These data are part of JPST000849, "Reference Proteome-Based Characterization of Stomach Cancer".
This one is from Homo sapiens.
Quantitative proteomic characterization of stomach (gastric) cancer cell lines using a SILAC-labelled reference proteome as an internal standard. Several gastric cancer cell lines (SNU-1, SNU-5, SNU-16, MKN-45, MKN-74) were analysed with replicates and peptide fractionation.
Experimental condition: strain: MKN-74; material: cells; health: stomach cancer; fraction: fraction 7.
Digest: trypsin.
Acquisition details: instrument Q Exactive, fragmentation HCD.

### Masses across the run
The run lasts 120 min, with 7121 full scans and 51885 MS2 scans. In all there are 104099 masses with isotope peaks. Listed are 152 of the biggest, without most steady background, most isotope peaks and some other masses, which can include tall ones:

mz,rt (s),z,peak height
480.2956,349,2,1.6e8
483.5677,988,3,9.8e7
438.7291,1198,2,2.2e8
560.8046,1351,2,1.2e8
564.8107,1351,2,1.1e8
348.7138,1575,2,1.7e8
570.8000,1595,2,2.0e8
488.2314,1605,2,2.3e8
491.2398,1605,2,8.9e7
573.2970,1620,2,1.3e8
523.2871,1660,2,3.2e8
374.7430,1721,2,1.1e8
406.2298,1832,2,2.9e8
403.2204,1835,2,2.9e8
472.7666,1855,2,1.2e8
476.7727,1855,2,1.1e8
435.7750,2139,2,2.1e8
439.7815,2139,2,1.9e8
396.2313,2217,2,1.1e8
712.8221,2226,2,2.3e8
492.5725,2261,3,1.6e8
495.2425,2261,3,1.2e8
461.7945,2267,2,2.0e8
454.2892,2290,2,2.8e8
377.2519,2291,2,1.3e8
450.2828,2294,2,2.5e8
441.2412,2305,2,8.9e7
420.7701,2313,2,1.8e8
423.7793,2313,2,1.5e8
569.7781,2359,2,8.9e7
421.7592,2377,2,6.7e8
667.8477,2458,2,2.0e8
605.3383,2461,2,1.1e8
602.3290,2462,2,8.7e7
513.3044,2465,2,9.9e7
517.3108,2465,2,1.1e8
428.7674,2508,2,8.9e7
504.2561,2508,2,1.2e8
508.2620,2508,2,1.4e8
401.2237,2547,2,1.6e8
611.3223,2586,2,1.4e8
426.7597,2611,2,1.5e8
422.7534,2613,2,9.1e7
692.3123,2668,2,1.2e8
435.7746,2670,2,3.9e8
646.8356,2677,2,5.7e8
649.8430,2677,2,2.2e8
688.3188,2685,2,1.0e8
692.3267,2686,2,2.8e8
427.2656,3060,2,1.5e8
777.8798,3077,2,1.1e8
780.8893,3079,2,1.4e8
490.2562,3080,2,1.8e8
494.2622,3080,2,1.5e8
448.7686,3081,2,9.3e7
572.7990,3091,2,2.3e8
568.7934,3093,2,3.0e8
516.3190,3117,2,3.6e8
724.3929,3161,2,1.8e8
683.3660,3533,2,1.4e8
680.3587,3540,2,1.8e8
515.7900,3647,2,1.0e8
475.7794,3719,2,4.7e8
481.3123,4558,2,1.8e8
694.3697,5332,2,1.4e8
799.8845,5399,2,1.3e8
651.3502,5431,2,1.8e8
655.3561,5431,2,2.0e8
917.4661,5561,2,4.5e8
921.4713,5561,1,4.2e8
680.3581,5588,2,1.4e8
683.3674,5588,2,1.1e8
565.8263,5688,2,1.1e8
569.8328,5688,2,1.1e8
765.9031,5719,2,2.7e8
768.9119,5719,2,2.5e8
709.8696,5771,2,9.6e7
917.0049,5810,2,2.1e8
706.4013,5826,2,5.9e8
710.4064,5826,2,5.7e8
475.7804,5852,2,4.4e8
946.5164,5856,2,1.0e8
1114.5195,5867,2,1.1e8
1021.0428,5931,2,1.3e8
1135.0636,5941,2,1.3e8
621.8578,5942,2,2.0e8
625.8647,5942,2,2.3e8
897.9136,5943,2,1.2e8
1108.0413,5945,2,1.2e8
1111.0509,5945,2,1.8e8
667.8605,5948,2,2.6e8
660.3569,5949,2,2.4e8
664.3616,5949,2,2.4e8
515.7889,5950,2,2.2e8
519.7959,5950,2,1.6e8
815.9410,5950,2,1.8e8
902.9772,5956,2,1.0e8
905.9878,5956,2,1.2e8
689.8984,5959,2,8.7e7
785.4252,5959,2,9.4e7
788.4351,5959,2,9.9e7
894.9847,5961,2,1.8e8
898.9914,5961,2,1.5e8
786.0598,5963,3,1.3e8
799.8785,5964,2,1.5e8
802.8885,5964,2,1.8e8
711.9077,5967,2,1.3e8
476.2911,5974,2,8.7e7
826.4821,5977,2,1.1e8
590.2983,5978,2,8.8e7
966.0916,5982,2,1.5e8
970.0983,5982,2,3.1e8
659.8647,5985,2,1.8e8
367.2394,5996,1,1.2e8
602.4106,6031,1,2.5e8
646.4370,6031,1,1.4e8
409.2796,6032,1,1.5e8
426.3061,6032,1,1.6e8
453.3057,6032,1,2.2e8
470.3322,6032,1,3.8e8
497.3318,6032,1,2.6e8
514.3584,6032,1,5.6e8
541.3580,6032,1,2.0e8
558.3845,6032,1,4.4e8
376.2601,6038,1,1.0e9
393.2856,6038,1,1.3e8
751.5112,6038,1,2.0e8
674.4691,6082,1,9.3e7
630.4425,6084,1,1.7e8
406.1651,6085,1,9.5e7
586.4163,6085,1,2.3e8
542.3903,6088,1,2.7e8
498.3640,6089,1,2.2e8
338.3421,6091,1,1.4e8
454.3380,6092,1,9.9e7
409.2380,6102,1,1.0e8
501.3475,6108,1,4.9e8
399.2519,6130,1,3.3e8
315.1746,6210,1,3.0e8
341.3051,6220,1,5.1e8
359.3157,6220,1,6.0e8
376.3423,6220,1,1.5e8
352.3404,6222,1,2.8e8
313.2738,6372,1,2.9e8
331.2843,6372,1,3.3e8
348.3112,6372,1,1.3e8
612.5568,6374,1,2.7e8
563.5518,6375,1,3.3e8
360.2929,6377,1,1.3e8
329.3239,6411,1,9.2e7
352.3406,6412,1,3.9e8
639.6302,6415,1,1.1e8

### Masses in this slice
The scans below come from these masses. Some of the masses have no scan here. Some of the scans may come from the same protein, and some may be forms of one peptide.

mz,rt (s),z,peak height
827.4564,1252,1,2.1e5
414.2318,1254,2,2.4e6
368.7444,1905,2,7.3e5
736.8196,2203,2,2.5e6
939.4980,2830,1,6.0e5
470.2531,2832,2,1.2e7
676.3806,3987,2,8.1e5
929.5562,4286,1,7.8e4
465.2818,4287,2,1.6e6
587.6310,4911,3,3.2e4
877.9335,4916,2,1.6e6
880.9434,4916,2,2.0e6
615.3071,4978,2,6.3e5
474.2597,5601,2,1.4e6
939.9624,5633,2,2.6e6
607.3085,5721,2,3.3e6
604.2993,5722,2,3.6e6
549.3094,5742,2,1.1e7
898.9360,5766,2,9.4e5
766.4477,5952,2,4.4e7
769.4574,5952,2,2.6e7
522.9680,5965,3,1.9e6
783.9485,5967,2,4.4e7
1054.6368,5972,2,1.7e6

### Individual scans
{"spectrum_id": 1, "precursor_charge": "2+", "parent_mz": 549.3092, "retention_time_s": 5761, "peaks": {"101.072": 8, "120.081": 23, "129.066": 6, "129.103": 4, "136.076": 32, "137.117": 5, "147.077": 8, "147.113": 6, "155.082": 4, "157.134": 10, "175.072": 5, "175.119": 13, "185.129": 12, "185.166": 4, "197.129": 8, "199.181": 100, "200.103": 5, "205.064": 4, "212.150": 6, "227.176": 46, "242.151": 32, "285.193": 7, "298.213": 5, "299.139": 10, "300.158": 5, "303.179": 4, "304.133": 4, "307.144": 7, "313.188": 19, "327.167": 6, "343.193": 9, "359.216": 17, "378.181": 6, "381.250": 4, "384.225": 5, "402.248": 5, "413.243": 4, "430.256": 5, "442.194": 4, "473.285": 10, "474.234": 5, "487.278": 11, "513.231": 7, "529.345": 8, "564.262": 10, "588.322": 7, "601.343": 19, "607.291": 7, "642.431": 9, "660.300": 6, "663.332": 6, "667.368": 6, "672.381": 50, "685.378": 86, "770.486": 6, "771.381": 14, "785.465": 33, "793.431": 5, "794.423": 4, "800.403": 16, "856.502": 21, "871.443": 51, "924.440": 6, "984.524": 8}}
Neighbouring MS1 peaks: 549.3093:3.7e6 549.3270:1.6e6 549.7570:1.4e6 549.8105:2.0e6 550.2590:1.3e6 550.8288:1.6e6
Assignments: 212.150 y2; 359.216 y3; 430.256 y4; 487.278 y5; 588.322 y6; 685.378 y7; 343.193 y7^2; 800.403 y8; 871.443 y9; 984.524 y10; 227.176 b2; 298.213 b3; 413.243 b4; 137.117 y1-H2O; 667.368 y7-H2O; 199.181 a2; 101.072 int GA-CO; 129.066 int GA; 157.134 int LA-CO; 185.129 int LA; 300.158 int LAD; 327.167 int PTGA; 474.234 int PTGAF; 120.081 imm F
Peptide call: LLADPTGAFGK[Label:13C(6)15N(2)]
Chance of being right: 99%
Source protein: Peroxiredoxin-5, mitochondrial (PRDX5, P30044)

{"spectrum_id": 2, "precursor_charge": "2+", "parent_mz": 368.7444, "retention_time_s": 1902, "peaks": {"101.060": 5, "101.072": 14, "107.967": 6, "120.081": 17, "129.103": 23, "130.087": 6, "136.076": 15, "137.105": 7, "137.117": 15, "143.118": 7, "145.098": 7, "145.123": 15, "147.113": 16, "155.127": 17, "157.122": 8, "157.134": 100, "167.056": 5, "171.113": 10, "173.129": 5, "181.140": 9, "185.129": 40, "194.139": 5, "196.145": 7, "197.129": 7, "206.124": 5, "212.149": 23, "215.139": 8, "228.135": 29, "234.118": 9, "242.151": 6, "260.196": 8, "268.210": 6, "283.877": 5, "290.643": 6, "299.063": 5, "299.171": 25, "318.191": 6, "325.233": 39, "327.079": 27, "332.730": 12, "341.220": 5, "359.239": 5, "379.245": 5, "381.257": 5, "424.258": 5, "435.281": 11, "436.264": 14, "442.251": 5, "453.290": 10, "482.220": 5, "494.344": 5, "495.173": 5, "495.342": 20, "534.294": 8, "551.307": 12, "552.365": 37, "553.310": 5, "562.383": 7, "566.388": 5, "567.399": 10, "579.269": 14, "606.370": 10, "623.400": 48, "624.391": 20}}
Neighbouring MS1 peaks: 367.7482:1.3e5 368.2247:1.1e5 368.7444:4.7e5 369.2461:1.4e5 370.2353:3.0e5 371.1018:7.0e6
Assignments: 155.127 y1; 212.149 y2; 325.233 y3; 453.290 y4; 552.365 y5; 623.400 y6; 185.129 b2; 137.117 y1-H2O; 194.139 y2-H2O; 435.281 y4-H2O; 436.264 y4-NH3; 606.370 y6-NH3; 157.134 a2; 299.171 int AVQ; 341.220 int VQI; 101.072 imm Q
Peptide call: LAVQIGK[Label:13C(6)15N(2)]
Chance of being right: 99%
Source protein: Plasma membrane calcium-transporting ATPase 3 (ATP2B3, Q16720) (or a close relative)

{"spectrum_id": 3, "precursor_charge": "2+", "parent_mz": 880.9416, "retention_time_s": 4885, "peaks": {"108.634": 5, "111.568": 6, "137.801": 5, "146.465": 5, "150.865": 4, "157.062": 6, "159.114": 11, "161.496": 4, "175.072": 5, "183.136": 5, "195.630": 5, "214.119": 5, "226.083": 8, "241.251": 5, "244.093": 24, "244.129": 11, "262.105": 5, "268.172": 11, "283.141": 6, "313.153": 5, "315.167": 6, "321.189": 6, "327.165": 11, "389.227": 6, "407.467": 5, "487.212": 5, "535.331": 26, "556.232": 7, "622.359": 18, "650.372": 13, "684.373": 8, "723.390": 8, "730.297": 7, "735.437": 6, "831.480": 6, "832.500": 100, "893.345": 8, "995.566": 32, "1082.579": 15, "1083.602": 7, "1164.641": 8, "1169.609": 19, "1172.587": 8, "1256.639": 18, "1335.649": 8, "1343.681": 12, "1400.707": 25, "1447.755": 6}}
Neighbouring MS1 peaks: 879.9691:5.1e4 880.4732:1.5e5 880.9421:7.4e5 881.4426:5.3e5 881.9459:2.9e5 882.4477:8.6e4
Assignments: 268.172 y2; 535.331 y5; 622.359 y6; 735.437 y7; 832.500 y8; 995.566 y9; 1082.579 y10; 1169.609 y11; 1256.639 y12; 1343.681 y13; 1400.707 y14; 175.072 b2; 262.105 b3; 157.062 b2-H2O; 244.093 b3-H2O; 487.212 b6-H2O; 244.129 int SVG
Peptide call: SSSVGSSSSYPISPAVSR[Label:13C(6)]
Chance of being right: 99%
Source protein: Plectin (PLEC, Q15149)

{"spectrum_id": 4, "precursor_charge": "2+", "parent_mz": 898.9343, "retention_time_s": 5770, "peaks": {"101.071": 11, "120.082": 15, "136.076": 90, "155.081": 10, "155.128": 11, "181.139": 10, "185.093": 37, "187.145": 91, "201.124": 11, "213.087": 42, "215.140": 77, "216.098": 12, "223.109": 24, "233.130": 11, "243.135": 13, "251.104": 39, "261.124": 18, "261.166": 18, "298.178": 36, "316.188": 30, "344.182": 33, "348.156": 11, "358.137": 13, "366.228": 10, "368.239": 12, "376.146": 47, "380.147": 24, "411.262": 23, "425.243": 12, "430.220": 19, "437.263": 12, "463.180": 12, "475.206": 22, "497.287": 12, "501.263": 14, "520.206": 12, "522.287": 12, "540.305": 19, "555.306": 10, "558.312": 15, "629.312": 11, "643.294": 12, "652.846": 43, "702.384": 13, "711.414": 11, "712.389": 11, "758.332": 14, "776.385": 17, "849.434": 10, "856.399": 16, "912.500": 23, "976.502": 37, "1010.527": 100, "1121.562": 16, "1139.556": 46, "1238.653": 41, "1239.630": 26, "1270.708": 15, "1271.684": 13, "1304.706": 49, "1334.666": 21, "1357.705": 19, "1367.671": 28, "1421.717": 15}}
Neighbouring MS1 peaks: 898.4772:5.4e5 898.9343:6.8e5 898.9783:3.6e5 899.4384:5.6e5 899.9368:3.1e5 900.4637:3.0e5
Assignments: 155.128 y1; 430.220 y3; 501.263 y4; 629.312 y5; 776.385 y6; 976.502 y8; 1334.666 y12; 1421.717 y13; 213.087 b2; 376.146 b3; 463.180 b4; 520.206 b5; 1367.671 b13; 712.389 y6-CH4SO; 912.500 y8-CH4SO; 358.137 b3-H2O; 185.093 a2; 348.156 a3; 101.071 imm Q; 120.082 imm F; 136.076 imm Y
Peptide call: DPYSGSTISLFQAM[Oxidation]QK[Label:13C(6)15N(2)]
Chance of being right: 99%
Source protein: Plectin (PLEC, Q15149)

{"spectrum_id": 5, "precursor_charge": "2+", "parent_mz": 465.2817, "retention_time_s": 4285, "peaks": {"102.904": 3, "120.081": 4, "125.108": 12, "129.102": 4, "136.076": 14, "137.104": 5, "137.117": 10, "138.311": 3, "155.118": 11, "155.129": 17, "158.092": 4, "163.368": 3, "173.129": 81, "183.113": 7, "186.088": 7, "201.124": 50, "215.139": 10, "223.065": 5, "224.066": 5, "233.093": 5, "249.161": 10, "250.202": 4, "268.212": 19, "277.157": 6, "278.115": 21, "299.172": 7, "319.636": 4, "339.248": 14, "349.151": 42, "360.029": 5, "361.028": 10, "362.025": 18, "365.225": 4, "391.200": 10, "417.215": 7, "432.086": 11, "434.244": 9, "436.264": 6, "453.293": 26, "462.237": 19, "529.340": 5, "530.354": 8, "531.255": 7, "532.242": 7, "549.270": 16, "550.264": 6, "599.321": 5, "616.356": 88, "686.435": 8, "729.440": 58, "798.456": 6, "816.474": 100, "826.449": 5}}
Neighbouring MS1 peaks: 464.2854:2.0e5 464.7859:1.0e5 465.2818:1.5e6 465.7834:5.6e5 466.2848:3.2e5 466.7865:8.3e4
Assignments: 155.129 y1; 268.212 y2; 339.248 y3; 453.293 y4; 616.356 y5; 729.440 y6; 365.225 y6^2; 816.474 y7; 201.124 b2; 137.117 y1-H2O; 250.202 y2-H2O; 436.264 y4-NH3; 798.456 y7-H2O; 183.113 b2-H2O; 173.129 a2; 158.092 int NA-CO; 186.088 int NA; 249.161 int IY-CO; 277.157 int IY; 278.115 int YN; 299.172 int NAL; 349.151 int YNA; 391.200 int IYN; 462.237 int IYNA; 136.076 imm Y
Peptide call: LSIYNALK[Label:13C(6)15N(2)]
Chance of being right: 99%
Source protein: Plectin (PLEC, Q15149)

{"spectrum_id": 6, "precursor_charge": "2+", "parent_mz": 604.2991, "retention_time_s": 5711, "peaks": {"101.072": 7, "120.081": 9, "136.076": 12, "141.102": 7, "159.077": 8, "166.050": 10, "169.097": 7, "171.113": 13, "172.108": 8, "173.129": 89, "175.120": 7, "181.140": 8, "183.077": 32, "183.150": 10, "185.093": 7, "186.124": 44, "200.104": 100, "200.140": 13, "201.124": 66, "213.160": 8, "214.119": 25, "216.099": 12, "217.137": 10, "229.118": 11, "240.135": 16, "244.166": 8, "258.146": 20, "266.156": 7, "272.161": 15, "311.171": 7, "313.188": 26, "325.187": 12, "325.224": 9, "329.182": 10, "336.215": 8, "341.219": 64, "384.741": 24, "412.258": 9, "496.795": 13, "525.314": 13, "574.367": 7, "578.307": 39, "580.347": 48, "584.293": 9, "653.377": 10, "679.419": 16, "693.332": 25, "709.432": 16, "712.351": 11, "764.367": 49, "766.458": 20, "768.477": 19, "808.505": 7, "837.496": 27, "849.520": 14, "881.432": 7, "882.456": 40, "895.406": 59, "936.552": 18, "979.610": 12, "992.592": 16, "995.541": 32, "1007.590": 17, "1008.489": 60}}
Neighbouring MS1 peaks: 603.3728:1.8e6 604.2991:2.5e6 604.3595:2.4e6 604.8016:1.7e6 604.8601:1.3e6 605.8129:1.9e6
Assignments: 175.120 y1; 578.307 y5; 693.332 y6; 764.367 y7; 895.406 y8; 1008.489 y9; 200.104 b2; 313.188 b3; 183.077 b2-NH3; 172.108 a2; 101.072 imm Q; 120.081 imm F
Peptide call: AQLMADFQAGR
Chance of being right: 99%
Source protein: Plectin (PLEC, Q15149)

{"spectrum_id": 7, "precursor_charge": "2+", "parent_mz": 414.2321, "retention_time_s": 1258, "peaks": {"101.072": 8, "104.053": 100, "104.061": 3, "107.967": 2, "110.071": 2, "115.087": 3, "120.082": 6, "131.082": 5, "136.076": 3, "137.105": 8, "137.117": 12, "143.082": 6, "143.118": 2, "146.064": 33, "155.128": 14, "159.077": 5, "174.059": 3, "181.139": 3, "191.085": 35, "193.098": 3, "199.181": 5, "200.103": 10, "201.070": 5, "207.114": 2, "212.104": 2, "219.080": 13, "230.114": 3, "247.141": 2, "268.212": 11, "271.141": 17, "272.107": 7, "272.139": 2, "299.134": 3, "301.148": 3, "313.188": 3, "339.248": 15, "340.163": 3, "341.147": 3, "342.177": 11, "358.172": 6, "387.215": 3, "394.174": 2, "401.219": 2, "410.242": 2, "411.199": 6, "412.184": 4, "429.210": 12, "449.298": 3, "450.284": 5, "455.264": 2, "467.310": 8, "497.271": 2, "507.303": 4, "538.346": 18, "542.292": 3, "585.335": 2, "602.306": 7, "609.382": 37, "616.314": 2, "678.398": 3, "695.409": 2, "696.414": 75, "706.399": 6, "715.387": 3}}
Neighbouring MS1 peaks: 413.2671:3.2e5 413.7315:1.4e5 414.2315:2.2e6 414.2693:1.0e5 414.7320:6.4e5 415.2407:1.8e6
Assignments: 155.128 y1; 268.212 y2; 339.248 y3; 467.310 y4; 538.346 y5; 609.382 y6; 696.414 y7; 219.080 b2; 137.117 y1-H2O; 449.298 y4-H2O; 450.284 y4-NH3; 678.398 y7-H2O; 201.070 b2-H2O; 272.107 b3-H2O; 191.085 a2; 115.087 int AA-CO; 131.082 int SA-CO; 143.082 int AA; 159.077 int SA; 200.103 int AQ; 212.104 int SAA-H2O; 230.114 int SAA; 271.141 int AAQ; 313.188 int QAL; 342.177 int AAQA; 358.172 int SAAQ; 101.072 imm Q; 104.053 imm M
Peptide call: MSAAQALK[Label:13C(6)15N(2)]
Chance of being right: 99%
Source protein: Plectin (PLEC, Q15149)

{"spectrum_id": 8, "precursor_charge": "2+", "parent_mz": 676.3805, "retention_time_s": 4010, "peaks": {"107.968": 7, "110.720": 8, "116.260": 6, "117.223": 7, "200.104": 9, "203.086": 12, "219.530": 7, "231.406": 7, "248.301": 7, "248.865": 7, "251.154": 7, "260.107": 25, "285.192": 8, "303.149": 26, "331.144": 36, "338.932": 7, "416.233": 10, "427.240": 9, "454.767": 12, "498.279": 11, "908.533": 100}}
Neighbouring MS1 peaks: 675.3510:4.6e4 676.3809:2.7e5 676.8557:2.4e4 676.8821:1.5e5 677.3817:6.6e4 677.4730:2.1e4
Assignments: 427.240 y4; 498.279 y5; 908.533 y9; 454.767 y9^2; 203.086 b2; 260.107 b3; 331.144 b4; 303.149 a4; 200.104 int AGA
Peptide call: MAGAIPLVTAGSQK[Label:13C(6)15N(2)]
Chance of being right: 90%
Source protein: Quinone oxidoreductase PIG3 (TP53I3, Q53FA7)

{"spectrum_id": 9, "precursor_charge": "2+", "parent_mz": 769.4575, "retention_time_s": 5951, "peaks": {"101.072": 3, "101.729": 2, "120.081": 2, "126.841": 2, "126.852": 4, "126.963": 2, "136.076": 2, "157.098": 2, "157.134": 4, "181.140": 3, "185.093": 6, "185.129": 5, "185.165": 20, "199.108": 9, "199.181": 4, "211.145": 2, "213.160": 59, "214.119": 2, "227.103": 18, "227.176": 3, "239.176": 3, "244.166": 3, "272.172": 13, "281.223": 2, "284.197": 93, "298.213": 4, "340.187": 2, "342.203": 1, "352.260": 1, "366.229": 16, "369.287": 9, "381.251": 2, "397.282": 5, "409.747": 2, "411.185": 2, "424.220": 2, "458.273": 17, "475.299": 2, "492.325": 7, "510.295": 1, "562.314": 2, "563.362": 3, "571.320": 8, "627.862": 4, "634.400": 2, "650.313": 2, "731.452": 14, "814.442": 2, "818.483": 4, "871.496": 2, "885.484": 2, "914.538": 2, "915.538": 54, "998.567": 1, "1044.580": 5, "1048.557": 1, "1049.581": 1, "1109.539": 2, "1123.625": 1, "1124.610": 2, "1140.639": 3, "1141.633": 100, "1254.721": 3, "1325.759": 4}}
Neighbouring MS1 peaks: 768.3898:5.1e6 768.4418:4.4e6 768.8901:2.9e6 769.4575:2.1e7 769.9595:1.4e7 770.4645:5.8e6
Assignments: 181.140 y1; 492.325 y4; 563.362 y5; 634.400 y6; 731.452 y7; 366.229 y7^2; 818.483 y8; 409.747 y8^2; 915.538 y9; 458.273 y9^2; 1044.580 y10; 1141.633 y11; 571.320 y11^2; 1254.721 y12; 627.862 y12^2; 1325.759 y13; 213.160 b2; 284.197 b3; 397.282 b4; 475.299 y4-NH3; 1123.625 y11-H2O; 1124.610 y11-NH3; 562.314 y11-H2O^2; 185.165 a2; 369.287 a4; 157.098 int PS-CO; 157.134 int LA-CO; 185.093 int PS; 185.129 int LA; 199.108 int PT; 211.145 int LP; 227.103 int PE; 298.213 int LAL; 340.187 int LPE; 424.220 int PSPAA
Peptide call: VLALPEPSPAAPTLR[Label:13C(6)]
Chance of being right: 99%
Source protein: Plectin (PLEC, Q15149)

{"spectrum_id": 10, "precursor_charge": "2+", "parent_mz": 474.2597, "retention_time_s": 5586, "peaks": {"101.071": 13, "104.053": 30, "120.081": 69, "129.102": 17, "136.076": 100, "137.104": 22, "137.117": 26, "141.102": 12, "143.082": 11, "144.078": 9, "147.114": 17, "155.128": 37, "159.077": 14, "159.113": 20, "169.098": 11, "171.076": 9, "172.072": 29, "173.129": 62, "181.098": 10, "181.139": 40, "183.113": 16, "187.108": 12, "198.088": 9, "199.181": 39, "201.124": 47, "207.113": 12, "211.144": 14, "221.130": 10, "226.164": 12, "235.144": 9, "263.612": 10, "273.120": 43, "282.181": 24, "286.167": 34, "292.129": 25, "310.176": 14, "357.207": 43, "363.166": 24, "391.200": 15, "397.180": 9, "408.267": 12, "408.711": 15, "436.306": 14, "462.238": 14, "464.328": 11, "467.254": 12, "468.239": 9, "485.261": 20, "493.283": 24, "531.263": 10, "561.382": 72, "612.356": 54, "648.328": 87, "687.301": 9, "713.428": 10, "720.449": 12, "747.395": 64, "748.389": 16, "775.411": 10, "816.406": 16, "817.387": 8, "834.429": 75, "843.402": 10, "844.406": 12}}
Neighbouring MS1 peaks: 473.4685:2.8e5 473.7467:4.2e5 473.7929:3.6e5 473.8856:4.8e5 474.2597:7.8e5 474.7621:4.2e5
Assignments: 155.128 y1; 286.167 y2; 357.207 y3; 485.261 y4; 648.328 y5; 747.395 y6; 834.429 y7; 201.124 b2; 137.117 y1-H2O; 467.254 y4-H2O; 468.239 y4-NH3; 816.406 y7-H2O; 408.711 y7-H2O^2; 183.113 b2-H2O; 282.181 b3-H2O; 173.129 a2; 159.113 int SV-CO; 169.098 int SV-H2O; 187.108 int SV; 292.129 int YQ; 363.166 int YQA; 391.200 int VYQ; 462.238 int VYQA; 101.071 imm Q; 104.053 imm M; 136.076 imm Y
Peptide call: LSVYQAMK[Label:13C(6)15N(2)]
Chance of being right: 99%
Source protein: Plectin (PLEC, Q15149)

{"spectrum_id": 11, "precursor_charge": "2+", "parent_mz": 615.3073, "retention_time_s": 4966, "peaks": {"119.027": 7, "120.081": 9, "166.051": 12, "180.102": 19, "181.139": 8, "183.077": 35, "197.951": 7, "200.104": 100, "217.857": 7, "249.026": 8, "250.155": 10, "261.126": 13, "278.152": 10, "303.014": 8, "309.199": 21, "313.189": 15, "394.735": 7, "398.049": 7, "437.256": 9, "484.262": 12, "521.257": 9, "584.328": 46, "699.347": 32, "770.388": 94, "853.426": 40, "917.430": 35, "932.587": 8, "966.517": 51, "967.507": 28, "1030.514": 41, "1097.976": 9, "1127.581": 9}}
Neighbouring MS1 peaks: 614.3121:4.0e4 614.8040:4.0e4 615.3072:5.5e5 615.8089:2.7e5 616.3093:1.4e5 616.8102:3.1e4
Relative to scan 6, the neutral mass is about 22.02 Da heavier. Shared peaks include that scan's b2 and b3. Shifted by that mass: scan 6's y8 to 917.430, y9 to 1030.514.
Assignments: 181.139 y1; 309.199 y3; 437.256 y4; 584.328 y5; 770.388 y7; 917.430 y8; 1030.514 y9; 200.104 b2; 313.189 b3; 853.426 y8-CH4SO; 966.517 y9-CH4SO; 183.077 b2-NH3; 261.126 int LM[Oxidation]; 120.081 imm F
Peptide call: AQLM[Oxidation]ADFQAGR[Label:13C(6)]
Chance of being right: 99%
Source protein: Plectin (PLEC, Q15149)

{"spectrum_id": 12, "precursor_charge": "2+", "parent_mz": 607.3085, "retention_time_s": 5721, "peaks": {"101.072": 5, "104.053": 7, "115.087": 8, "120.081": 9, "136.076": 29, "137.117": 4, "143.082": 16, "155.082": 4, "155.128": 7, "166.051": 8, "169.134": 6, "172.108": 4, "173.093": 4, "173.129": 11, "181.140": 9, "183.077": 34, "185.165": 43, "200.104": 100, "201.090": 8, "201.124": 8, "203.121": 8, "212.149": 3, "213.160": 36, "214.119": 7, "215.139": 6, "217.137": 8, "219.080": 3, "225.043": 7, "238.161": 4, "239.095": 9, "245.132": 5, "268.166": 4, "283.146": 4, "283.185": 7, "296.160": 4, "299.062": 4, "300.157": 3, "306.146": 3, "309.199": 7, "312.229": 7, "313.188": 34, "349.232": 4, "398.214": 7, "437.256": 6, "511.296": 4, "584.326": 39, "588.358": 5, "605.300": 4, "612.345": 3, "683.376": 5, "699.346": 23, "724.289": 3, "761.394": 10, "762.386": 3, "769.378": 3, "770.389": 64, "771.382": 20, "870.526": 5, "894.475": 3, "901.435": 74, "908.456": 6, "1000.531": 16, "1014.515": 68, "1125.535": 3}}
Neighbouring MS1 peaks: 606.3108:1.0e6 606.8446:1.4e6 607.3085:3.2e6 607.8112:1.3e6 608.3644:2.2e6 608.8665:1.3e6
Against scan 6, the neutral mass is about 6.02 Da heavier. The peaks in common include that scan's b2 and b3. Moved by the same mass: scan 6's y1 to 181.140, y5 to 584.326, y7 to 770.389, y8 to 901.435, y9 to 1014.515.
Assignments: 181.140 y1; 238.161 y2; 309.199 y3; 437.256 y4; 584.326 y5; 770.389 y7; 901.435 y8; 1014.515 y9; 200.104 b2; 313.188 b3; 183.077 b2-NH3; 296.160 b3-NH3; 172.108 a2; 217.137 int LM-CO; 245.132 int LM; 101.072 imm Q; 104.053 imm M; 120.081 imm F
Peptide call: AQLMADFQAGR[Label:13C(6)]
Chance of being right: 99%
Source protein: Plectin (PLEC, Q15149)

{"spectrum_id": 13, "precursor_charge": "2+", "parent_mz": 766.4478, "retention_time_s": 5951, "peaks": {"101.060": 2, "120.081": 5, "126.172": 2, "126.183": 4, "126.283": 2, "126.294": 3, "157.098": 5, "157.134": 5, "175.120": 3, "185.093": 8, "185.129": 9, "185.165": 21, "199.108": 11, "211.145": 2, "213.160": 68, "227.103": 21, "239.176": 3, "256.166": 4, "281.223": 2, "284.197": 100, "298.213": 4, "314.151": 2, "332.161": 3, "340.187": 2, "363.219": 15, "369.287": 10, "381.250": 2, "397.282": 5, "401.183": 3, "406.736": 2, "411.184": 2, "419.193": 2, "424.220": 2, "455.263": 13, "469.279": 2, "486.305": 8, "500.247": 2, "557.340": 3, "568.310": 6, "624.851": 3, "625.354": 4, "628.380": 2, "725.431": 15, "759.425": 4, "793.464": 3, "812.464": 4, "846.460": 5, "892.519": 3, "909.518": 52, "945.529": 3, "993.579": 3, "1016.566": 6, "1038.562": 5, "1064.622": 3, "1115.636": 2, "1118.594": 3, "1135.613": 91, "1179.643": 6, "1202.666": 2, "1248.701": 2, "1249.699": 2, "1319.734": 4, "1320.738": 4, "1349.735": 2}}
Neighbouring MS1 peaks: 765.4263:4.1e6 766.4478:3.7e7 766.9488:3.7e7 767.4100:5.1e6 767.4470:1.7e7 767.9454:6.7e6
Relative to scan 9, the neutral mass is about 6.02 Da lighter. The peaks in common include scan 9's b2, b3 and b4. Moved by the same mass: that scan's y1 to 175.120, y4 to 486.305, y5 to 557.340, y6 to 628.380, y7 to 725.431.
Assignments: 175.120 y1; 486.305 y4; 557.340 y5; 628.380 y6; 725.431 y7; 363.219 y7^2; 812.464 y8; 406.736 y8^2; 909.518 y9; 455.263 y9^2; 1038.562 y10; 1135.613 y11; 568.310 y11^2; 1248.701 y12; 624.851 y12^2; 1319.734 y13; 213.160 b2; 284.197 b3; 397.282 b4; 469.279 y4-NH3; 1118.594 y11-NH3; 185.165 a2; 369.287 a4; 157.134 int LA-CO; 185.129 int LA; 199.108 int PT; 211.145 int LP; 227.103 int PE; 298.213 int LAL; 340.187 int LPE; 424.220 int PSPAA; 625.354 y12^2 13C; 1249.699 y12 13C; 1320.738 y13 13C
Peptide call: VLALPEPSPAAPTLR
Chance of being right: 99%
Source protein: Plectin (PLEC, Q15149)
Further peaks fit a co-eluting peptide: SPFSVAVSPSLDLSK/2 at m/z 767.41, with 185.093 b2; 332.161 b3; 419.193 b4; 759.425 y7; 846.460 y8; 945.529 y9; 1016.566 y10; 1115.636 y11; 1202.666 y12; 1349.735 y13

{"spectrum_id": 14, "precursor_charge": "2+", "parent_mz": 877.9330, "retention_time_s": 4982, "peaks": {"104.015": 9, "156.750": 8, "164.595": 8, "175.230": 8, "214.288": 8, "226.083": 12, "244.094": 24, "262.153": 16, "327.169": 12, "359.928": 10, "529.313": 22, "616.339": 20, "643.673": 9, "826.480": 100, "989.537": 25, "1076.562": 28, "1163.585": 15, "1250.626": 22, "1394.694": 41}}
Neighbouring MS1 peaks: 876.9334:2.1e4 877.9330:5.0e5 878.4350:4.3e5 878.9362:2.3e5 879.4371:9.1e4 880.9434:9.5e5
Relative to scan 3, the neutral mass is about 6.02 Da lighter. Moved by the same mass: scan 3's y2 to 262.153, y5 to 529.313, y6 to 616.339, y8 to 826.480, y9 to 989.537.
Assignments: 262.153 y2; 529.313 y5; 616.339 y6; 826.480 y8; 989.537 y9; 1076.562 y10; 1163.585 y11; 1250.626 y12; 1394.694 y14; 244.094 b3-H2O
Peptide call: SSSVGSSSSYPISPAVSR
Chance of being right: 99%
Source protein: Plectin (PLEC, Q15149)

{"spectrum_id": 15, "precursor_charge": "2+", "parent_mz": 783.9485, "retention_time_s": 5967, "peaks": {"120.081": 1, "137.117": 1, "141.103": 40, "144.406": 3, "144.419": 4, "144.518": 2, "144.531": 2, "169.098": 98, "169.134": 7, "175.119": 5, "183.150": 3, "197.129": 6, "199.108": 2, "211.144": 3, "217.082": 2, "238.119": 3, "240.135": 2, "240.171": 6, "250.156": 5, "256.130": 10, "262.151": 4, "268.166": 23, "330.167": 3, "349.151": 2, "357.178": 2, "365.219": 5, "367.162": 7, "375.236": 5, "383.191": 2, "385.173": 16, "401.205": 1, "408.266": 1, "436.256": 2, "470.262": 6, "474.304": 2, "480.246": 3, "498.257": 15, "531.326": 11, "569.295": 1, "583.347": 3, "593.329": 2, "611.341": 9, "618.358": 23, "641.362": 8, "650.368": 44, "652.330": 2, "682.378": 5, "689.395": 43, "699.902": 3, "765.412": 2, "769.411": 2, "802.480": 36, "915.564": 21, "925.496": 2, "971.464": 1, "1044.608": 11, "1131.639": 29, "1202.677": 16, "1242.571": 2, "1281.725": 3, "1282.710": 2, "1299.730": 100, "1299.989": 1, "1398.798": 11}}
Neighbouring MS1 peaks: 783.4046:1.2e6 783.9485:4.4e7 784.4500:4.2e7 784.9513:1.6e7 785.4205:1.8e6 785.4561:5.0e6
Assignments: 175.119 y1; 262.151 y2; 375.236 y3; 474.304 y4; 531.326 y5; 618.358 y6; 689.395 y7; 802.480 y8; 915.564 y9; 1044.608 y10; 1131.639 y11; 1202.677 y12; 1299.730 y13; 650.368 y13^2; 1398.798 y14; 699.902 y14^2; 169.098 b2; 268.166 b3; 365.219 b4; 436.256 b5; 652.330 b7; 765.412 b8; 593.329 y12-NH3^2; 1281.725 y13-H2O; 1282.710 y13-NH3; 641.362 y13-H2O^2; 250.156 b3-H2O; 141.103 a2; 240.171 a3; 169.134 int PV-CO; 197.129 int PV; 217.082 int SE; 238.119 int PAS-H2O; 256.130 int PAS; 330.167 int SEL; 385.173 int PASE; 401.205 int ASEL; 498.257 int PASEL; 611.341 int PASELL
Peptide call: APVPASELLASGVLSR
Chance of being right: 99%
Source protein: Plectin (PLEC, Q15149)

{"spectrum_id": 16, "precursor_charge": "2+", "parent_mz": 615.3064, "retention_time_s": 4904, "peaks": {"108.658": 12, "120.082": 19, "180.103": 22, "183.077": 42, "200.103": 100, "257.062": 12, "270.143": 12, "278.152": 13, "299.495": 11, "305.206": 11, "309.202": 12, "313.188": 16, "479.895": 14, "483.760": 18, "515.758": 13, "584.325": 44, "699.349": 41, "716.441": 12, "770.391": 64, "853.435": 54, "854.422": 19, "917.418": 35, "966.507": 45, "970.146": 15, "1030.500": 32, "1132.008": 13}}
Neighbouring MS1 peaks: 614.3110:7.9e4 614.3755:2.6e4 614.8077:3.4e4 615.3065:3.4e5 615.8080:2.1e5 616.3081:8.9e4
The same precursor as scan 11. The peaks in common include scan 11's b2, b3, y3, y5, y7, y8 and y9.
Assignments: 309.202 y3; 584.325 y5; 699.349 y6; 770.391 y7; 917.418 y8; 1030.500 y9; 515.758 y9^2; 200.103 b2; 313.188 b3; 966.507 y9-CH4SO; 483.760 y9-CH4SO^2; 183.077 b2-NH3; 120.082 imm F
Peptide call: AQLM[Oxidation]ADFQAGR[Label:13C(6)]
Chance of being right: 99%
Source protein: Plectin (PLEC, Q15149)

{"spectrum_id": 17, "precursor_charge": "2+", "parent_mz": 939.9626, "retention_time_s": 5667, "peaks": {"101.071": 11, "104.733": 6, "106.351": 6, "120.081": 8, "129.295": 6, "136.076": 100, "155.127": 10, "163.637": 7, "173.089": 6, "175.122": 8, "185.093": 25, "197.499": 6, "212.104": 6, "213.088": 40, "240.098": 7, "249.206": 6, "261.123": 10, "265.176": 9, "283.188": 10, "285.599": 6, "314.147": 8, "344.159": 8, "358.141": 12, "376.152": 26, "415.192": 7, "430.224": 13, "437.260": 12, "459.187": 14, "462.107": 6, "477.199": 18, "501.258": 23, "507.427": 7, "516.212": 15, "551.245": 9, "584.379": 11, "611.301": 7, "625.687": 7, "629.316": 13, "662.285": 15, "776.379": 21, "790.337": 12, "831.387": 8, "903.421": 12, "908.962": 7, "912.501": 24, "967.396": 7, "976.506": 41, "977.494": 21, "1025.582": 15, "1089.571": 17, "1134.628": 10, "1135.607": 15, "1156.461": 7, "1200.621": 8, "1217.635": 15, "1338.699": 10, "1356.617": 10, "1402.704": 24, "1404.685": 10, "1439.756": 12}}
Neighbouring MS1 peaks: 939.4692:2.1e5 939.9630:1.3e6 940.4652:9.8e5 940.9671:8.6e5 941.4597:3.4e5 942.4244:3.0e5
Assignments: 155.127 y1; 283.188 y2; 430.224 y3; 501.258 y4; 629.316 y5; 776.379 y6; 976.506 y8; 1089.571 y9; 1217.635 y10; 1402.704 y12; 213.088 b2; 376.152 b3; 477.199 b4; 662.285 b6; 790.337 b7; 903.421 b8; 265.176 y2-H2O; 437.260 y4-CH4SO; 912.501 y8-CH4SO; 1025.582 y9-CH4SO; 1200.621 y10-NH3; 358.141 b3-H2O; 459.187 b4-H2O; 516.212 b5-H2O; 185.093 a2; 261.123 int PY; 314.147 int GQQ; 415.192 int TGQQ; 101.071 imm Q; 120.081 imm F; 136.076 imm Y
Peptide call: DPYTGQQISLFQAM[Oxidation]QK[Label:13C(6)15N(2)]
Chance of being right: 99%
Source protein: Plectin (PLEC, Q15149) (or a close relative)

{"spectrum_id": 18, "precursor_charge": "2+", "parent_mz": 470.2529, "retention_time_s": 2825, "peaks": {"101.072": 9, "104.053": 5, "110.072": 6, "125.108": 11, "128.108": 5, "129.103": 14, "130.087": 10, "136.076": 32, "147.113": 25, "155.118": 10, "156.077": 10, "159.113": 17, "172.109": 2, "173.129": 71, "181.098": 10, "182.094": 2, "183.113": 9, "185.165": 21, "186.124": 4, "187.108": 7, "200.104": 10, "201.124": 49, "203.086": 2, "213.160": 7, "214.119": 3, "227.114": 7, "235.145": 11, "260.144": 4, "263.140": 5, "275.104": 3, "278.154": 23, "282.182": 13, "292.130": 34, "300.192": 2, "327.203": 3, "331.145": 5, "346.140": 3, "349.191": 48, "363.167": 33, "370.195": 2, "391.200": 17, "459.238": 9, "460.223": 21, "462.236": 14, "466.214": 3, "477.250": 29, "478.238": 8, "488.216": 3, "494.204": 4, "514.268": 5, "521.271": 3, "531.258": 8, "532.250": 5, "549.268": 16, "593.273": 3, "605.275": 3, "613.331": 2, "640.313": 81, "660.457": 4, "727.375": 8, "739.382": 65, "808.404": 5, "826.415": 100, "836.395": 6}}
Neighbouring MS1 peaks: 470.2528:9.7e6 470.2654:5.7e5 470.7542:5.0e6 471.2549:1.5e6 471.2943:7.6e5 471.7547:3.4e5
Compared with scan 10, this peptide measures about 8.01 Da lighter. The peaks in common include scan 10's b2. Moved by the same mass: scan 10's y1 to 147.113, y2 to 278.154, y3 to 349.191, y4 to 477.250, y5 to 640.313.
Assignments: 147.113 y1; 278.154 y2; 349.191 y3; 477.250 y4; 640.313 y5; 739.382 y6; 370.195 y6^2; 826.415 y7; 201.124 b2; 300.192 b3; 129.103 y1-H2O; 130.087 y1-NH3; 260.144 y2-H2O; 459.238 y4-H2O; 460.223 y4-NH3; 808.404 y7-H2O; 183.113 b2-H2O; 282.182 b3-H2O; 173.129 a2; 159.113 int SV-CO; 172.109 int QA-CO; 187.108 int SV; 200.104 int QA; 203.086 int AM; 235.145 int VY-CO; 263.140 int VY; 292.130 int YQ; 331.145 int QAM; 363.167 int YQA; 391.200 int VYQ; 462.236 int VYQA; 494.204 int YQAM; 101.072 imm Q; 104.053 imm M; 136.076 imm Y
Peptide call: LSVYQAMK
Chance of being right: 99%
Source protein: Plectin (PLEC, Q15149)

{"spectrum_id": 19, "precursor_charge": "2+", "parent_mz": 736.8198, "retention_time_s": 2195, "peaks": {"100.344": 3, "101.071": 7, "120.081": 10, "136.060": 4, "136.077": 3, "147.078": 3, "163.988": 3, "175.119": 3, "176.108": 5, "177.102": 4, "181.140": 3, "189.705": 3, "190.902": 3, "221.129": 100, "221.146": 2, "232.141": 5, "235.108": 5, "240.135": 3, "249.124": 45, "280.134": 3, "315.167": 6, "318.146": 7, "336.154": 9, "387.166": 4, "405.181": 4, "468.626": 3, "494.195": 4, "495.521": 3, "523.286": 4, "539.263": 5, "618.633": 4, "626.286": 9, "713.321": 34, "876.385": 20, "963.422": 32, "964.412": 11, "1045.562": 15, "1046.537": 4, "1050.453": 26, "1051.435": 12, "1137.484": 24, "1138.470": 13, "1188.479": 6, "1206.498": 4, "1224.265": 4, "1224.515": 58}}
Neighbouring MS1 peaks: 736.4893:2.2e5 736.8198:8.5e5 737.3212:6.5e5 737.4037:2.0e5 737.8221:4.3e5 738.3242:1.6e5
Assignments: 175.119 y1; 232.141 y2; 539.263 y5; 626.286 y6; 713.321 y7; 876.385 y8; 963.422 y9; 1050.453 y10; 1137.484 y11; 1224.515 y12; 249.124 b2; 336.154 b3; 1206.498 y12-H2O; 318.146 b3-H2O; 405.181 b4-H2O; 221.129 a2; 235.108 int FS; 120.081 imm F; 136.077 imm Y
Peptide call: TFSSSSYSSSGYGR
Chance of being right: 99%
Source protein: Plectin (PLEC, Q15149)

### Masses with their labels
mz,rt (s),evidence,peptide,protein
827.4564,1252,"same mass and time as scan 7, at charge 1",MSAAQALK[Label:13C(6)15N(2)],PLEC
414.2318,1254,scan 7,MSAAQALK[Label:13C(6)15N(2)],PLEC
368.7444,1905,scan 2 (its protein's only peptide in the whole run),LAVQIGK[Label:13C(6)15N(2)],ATP2B3 (or a close relative) (rests on one peptide)
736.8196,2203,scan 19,TFSSSSYSSSGYGR,PLEC
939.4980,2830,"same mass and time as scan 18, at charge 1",LSVYQAMK,PLEC
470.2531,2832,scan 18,LSVYQAMK,PLEC
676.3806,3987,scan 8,MAGAIPLVTAGSQK[Label:13C(6)15N(2)],TP53I3
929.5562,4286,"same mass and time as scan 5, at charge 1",LSIYNALK[Label:13C(6)15N(2)],PLEC
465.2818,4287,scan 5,LSIYNALK[Label:13C(6)15N(2)],PLEC
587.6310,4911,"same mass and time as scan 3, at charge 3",SSSVGSSSSYPISPAVSR[Label:13C(6)],PLEC
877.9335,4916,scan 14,SSSVGSSSSYPISPAVSR,PLEC
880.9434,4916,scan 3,SSSVGSSSSYPISPAVSR[Label:13C(6)],PLEC
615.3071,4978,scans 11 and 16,AQLM[Oxidation]ADFQAGR[Label:13C(6)],PLEC
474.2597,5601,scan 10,LSVYQAMK[Label:13C(6)15N(2)],PLEC
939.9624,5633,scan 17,DPYTGQQISLFQAM[Oxidation]QK[Label:13C(6)15N(2)],PLEC (or a close relative)
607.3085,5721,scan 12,AQLMADFQAGR[Label:13C(6)],PLEC
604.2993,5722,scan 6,AQLMADFQAGR,PLEC
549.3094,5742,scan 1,LLADPTGAFGK[Label:13C(6)15N(2)],PRDX5
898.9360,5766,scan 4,DPYSGSTISLFQAM[Oxidation]QK[Label:13C(6)15N(2)],PLEC
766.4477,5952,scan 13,VLALPEPSPAAPTLR,PLEC
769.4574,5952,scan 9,VLALPEPSPAAPTLR[Label:13C(6)],PLEC
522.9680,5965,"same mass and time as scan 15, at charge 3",APVPASELLASGVLSR,PLEC
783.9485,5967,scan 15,APVPASELLASGVLSR,PLEC
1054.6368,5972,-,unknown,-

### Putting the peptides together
- Scans 3, 4, 5, 6, 7, 9, 10, 11, 12, 13, 14, 15, 16, 17, 18 and 19: 10 peptides of Plectin (PLEC, Q15149). These scans cover residues 1187-1201, 2916-2931, 3175-3182, 3447-3462, 3575-3590, 3739-3749, 4084-4091, 4384-4401, 4505-4512 and 4653-4666 of its 4684 residues. 1 of the peptides could also come from a close relative.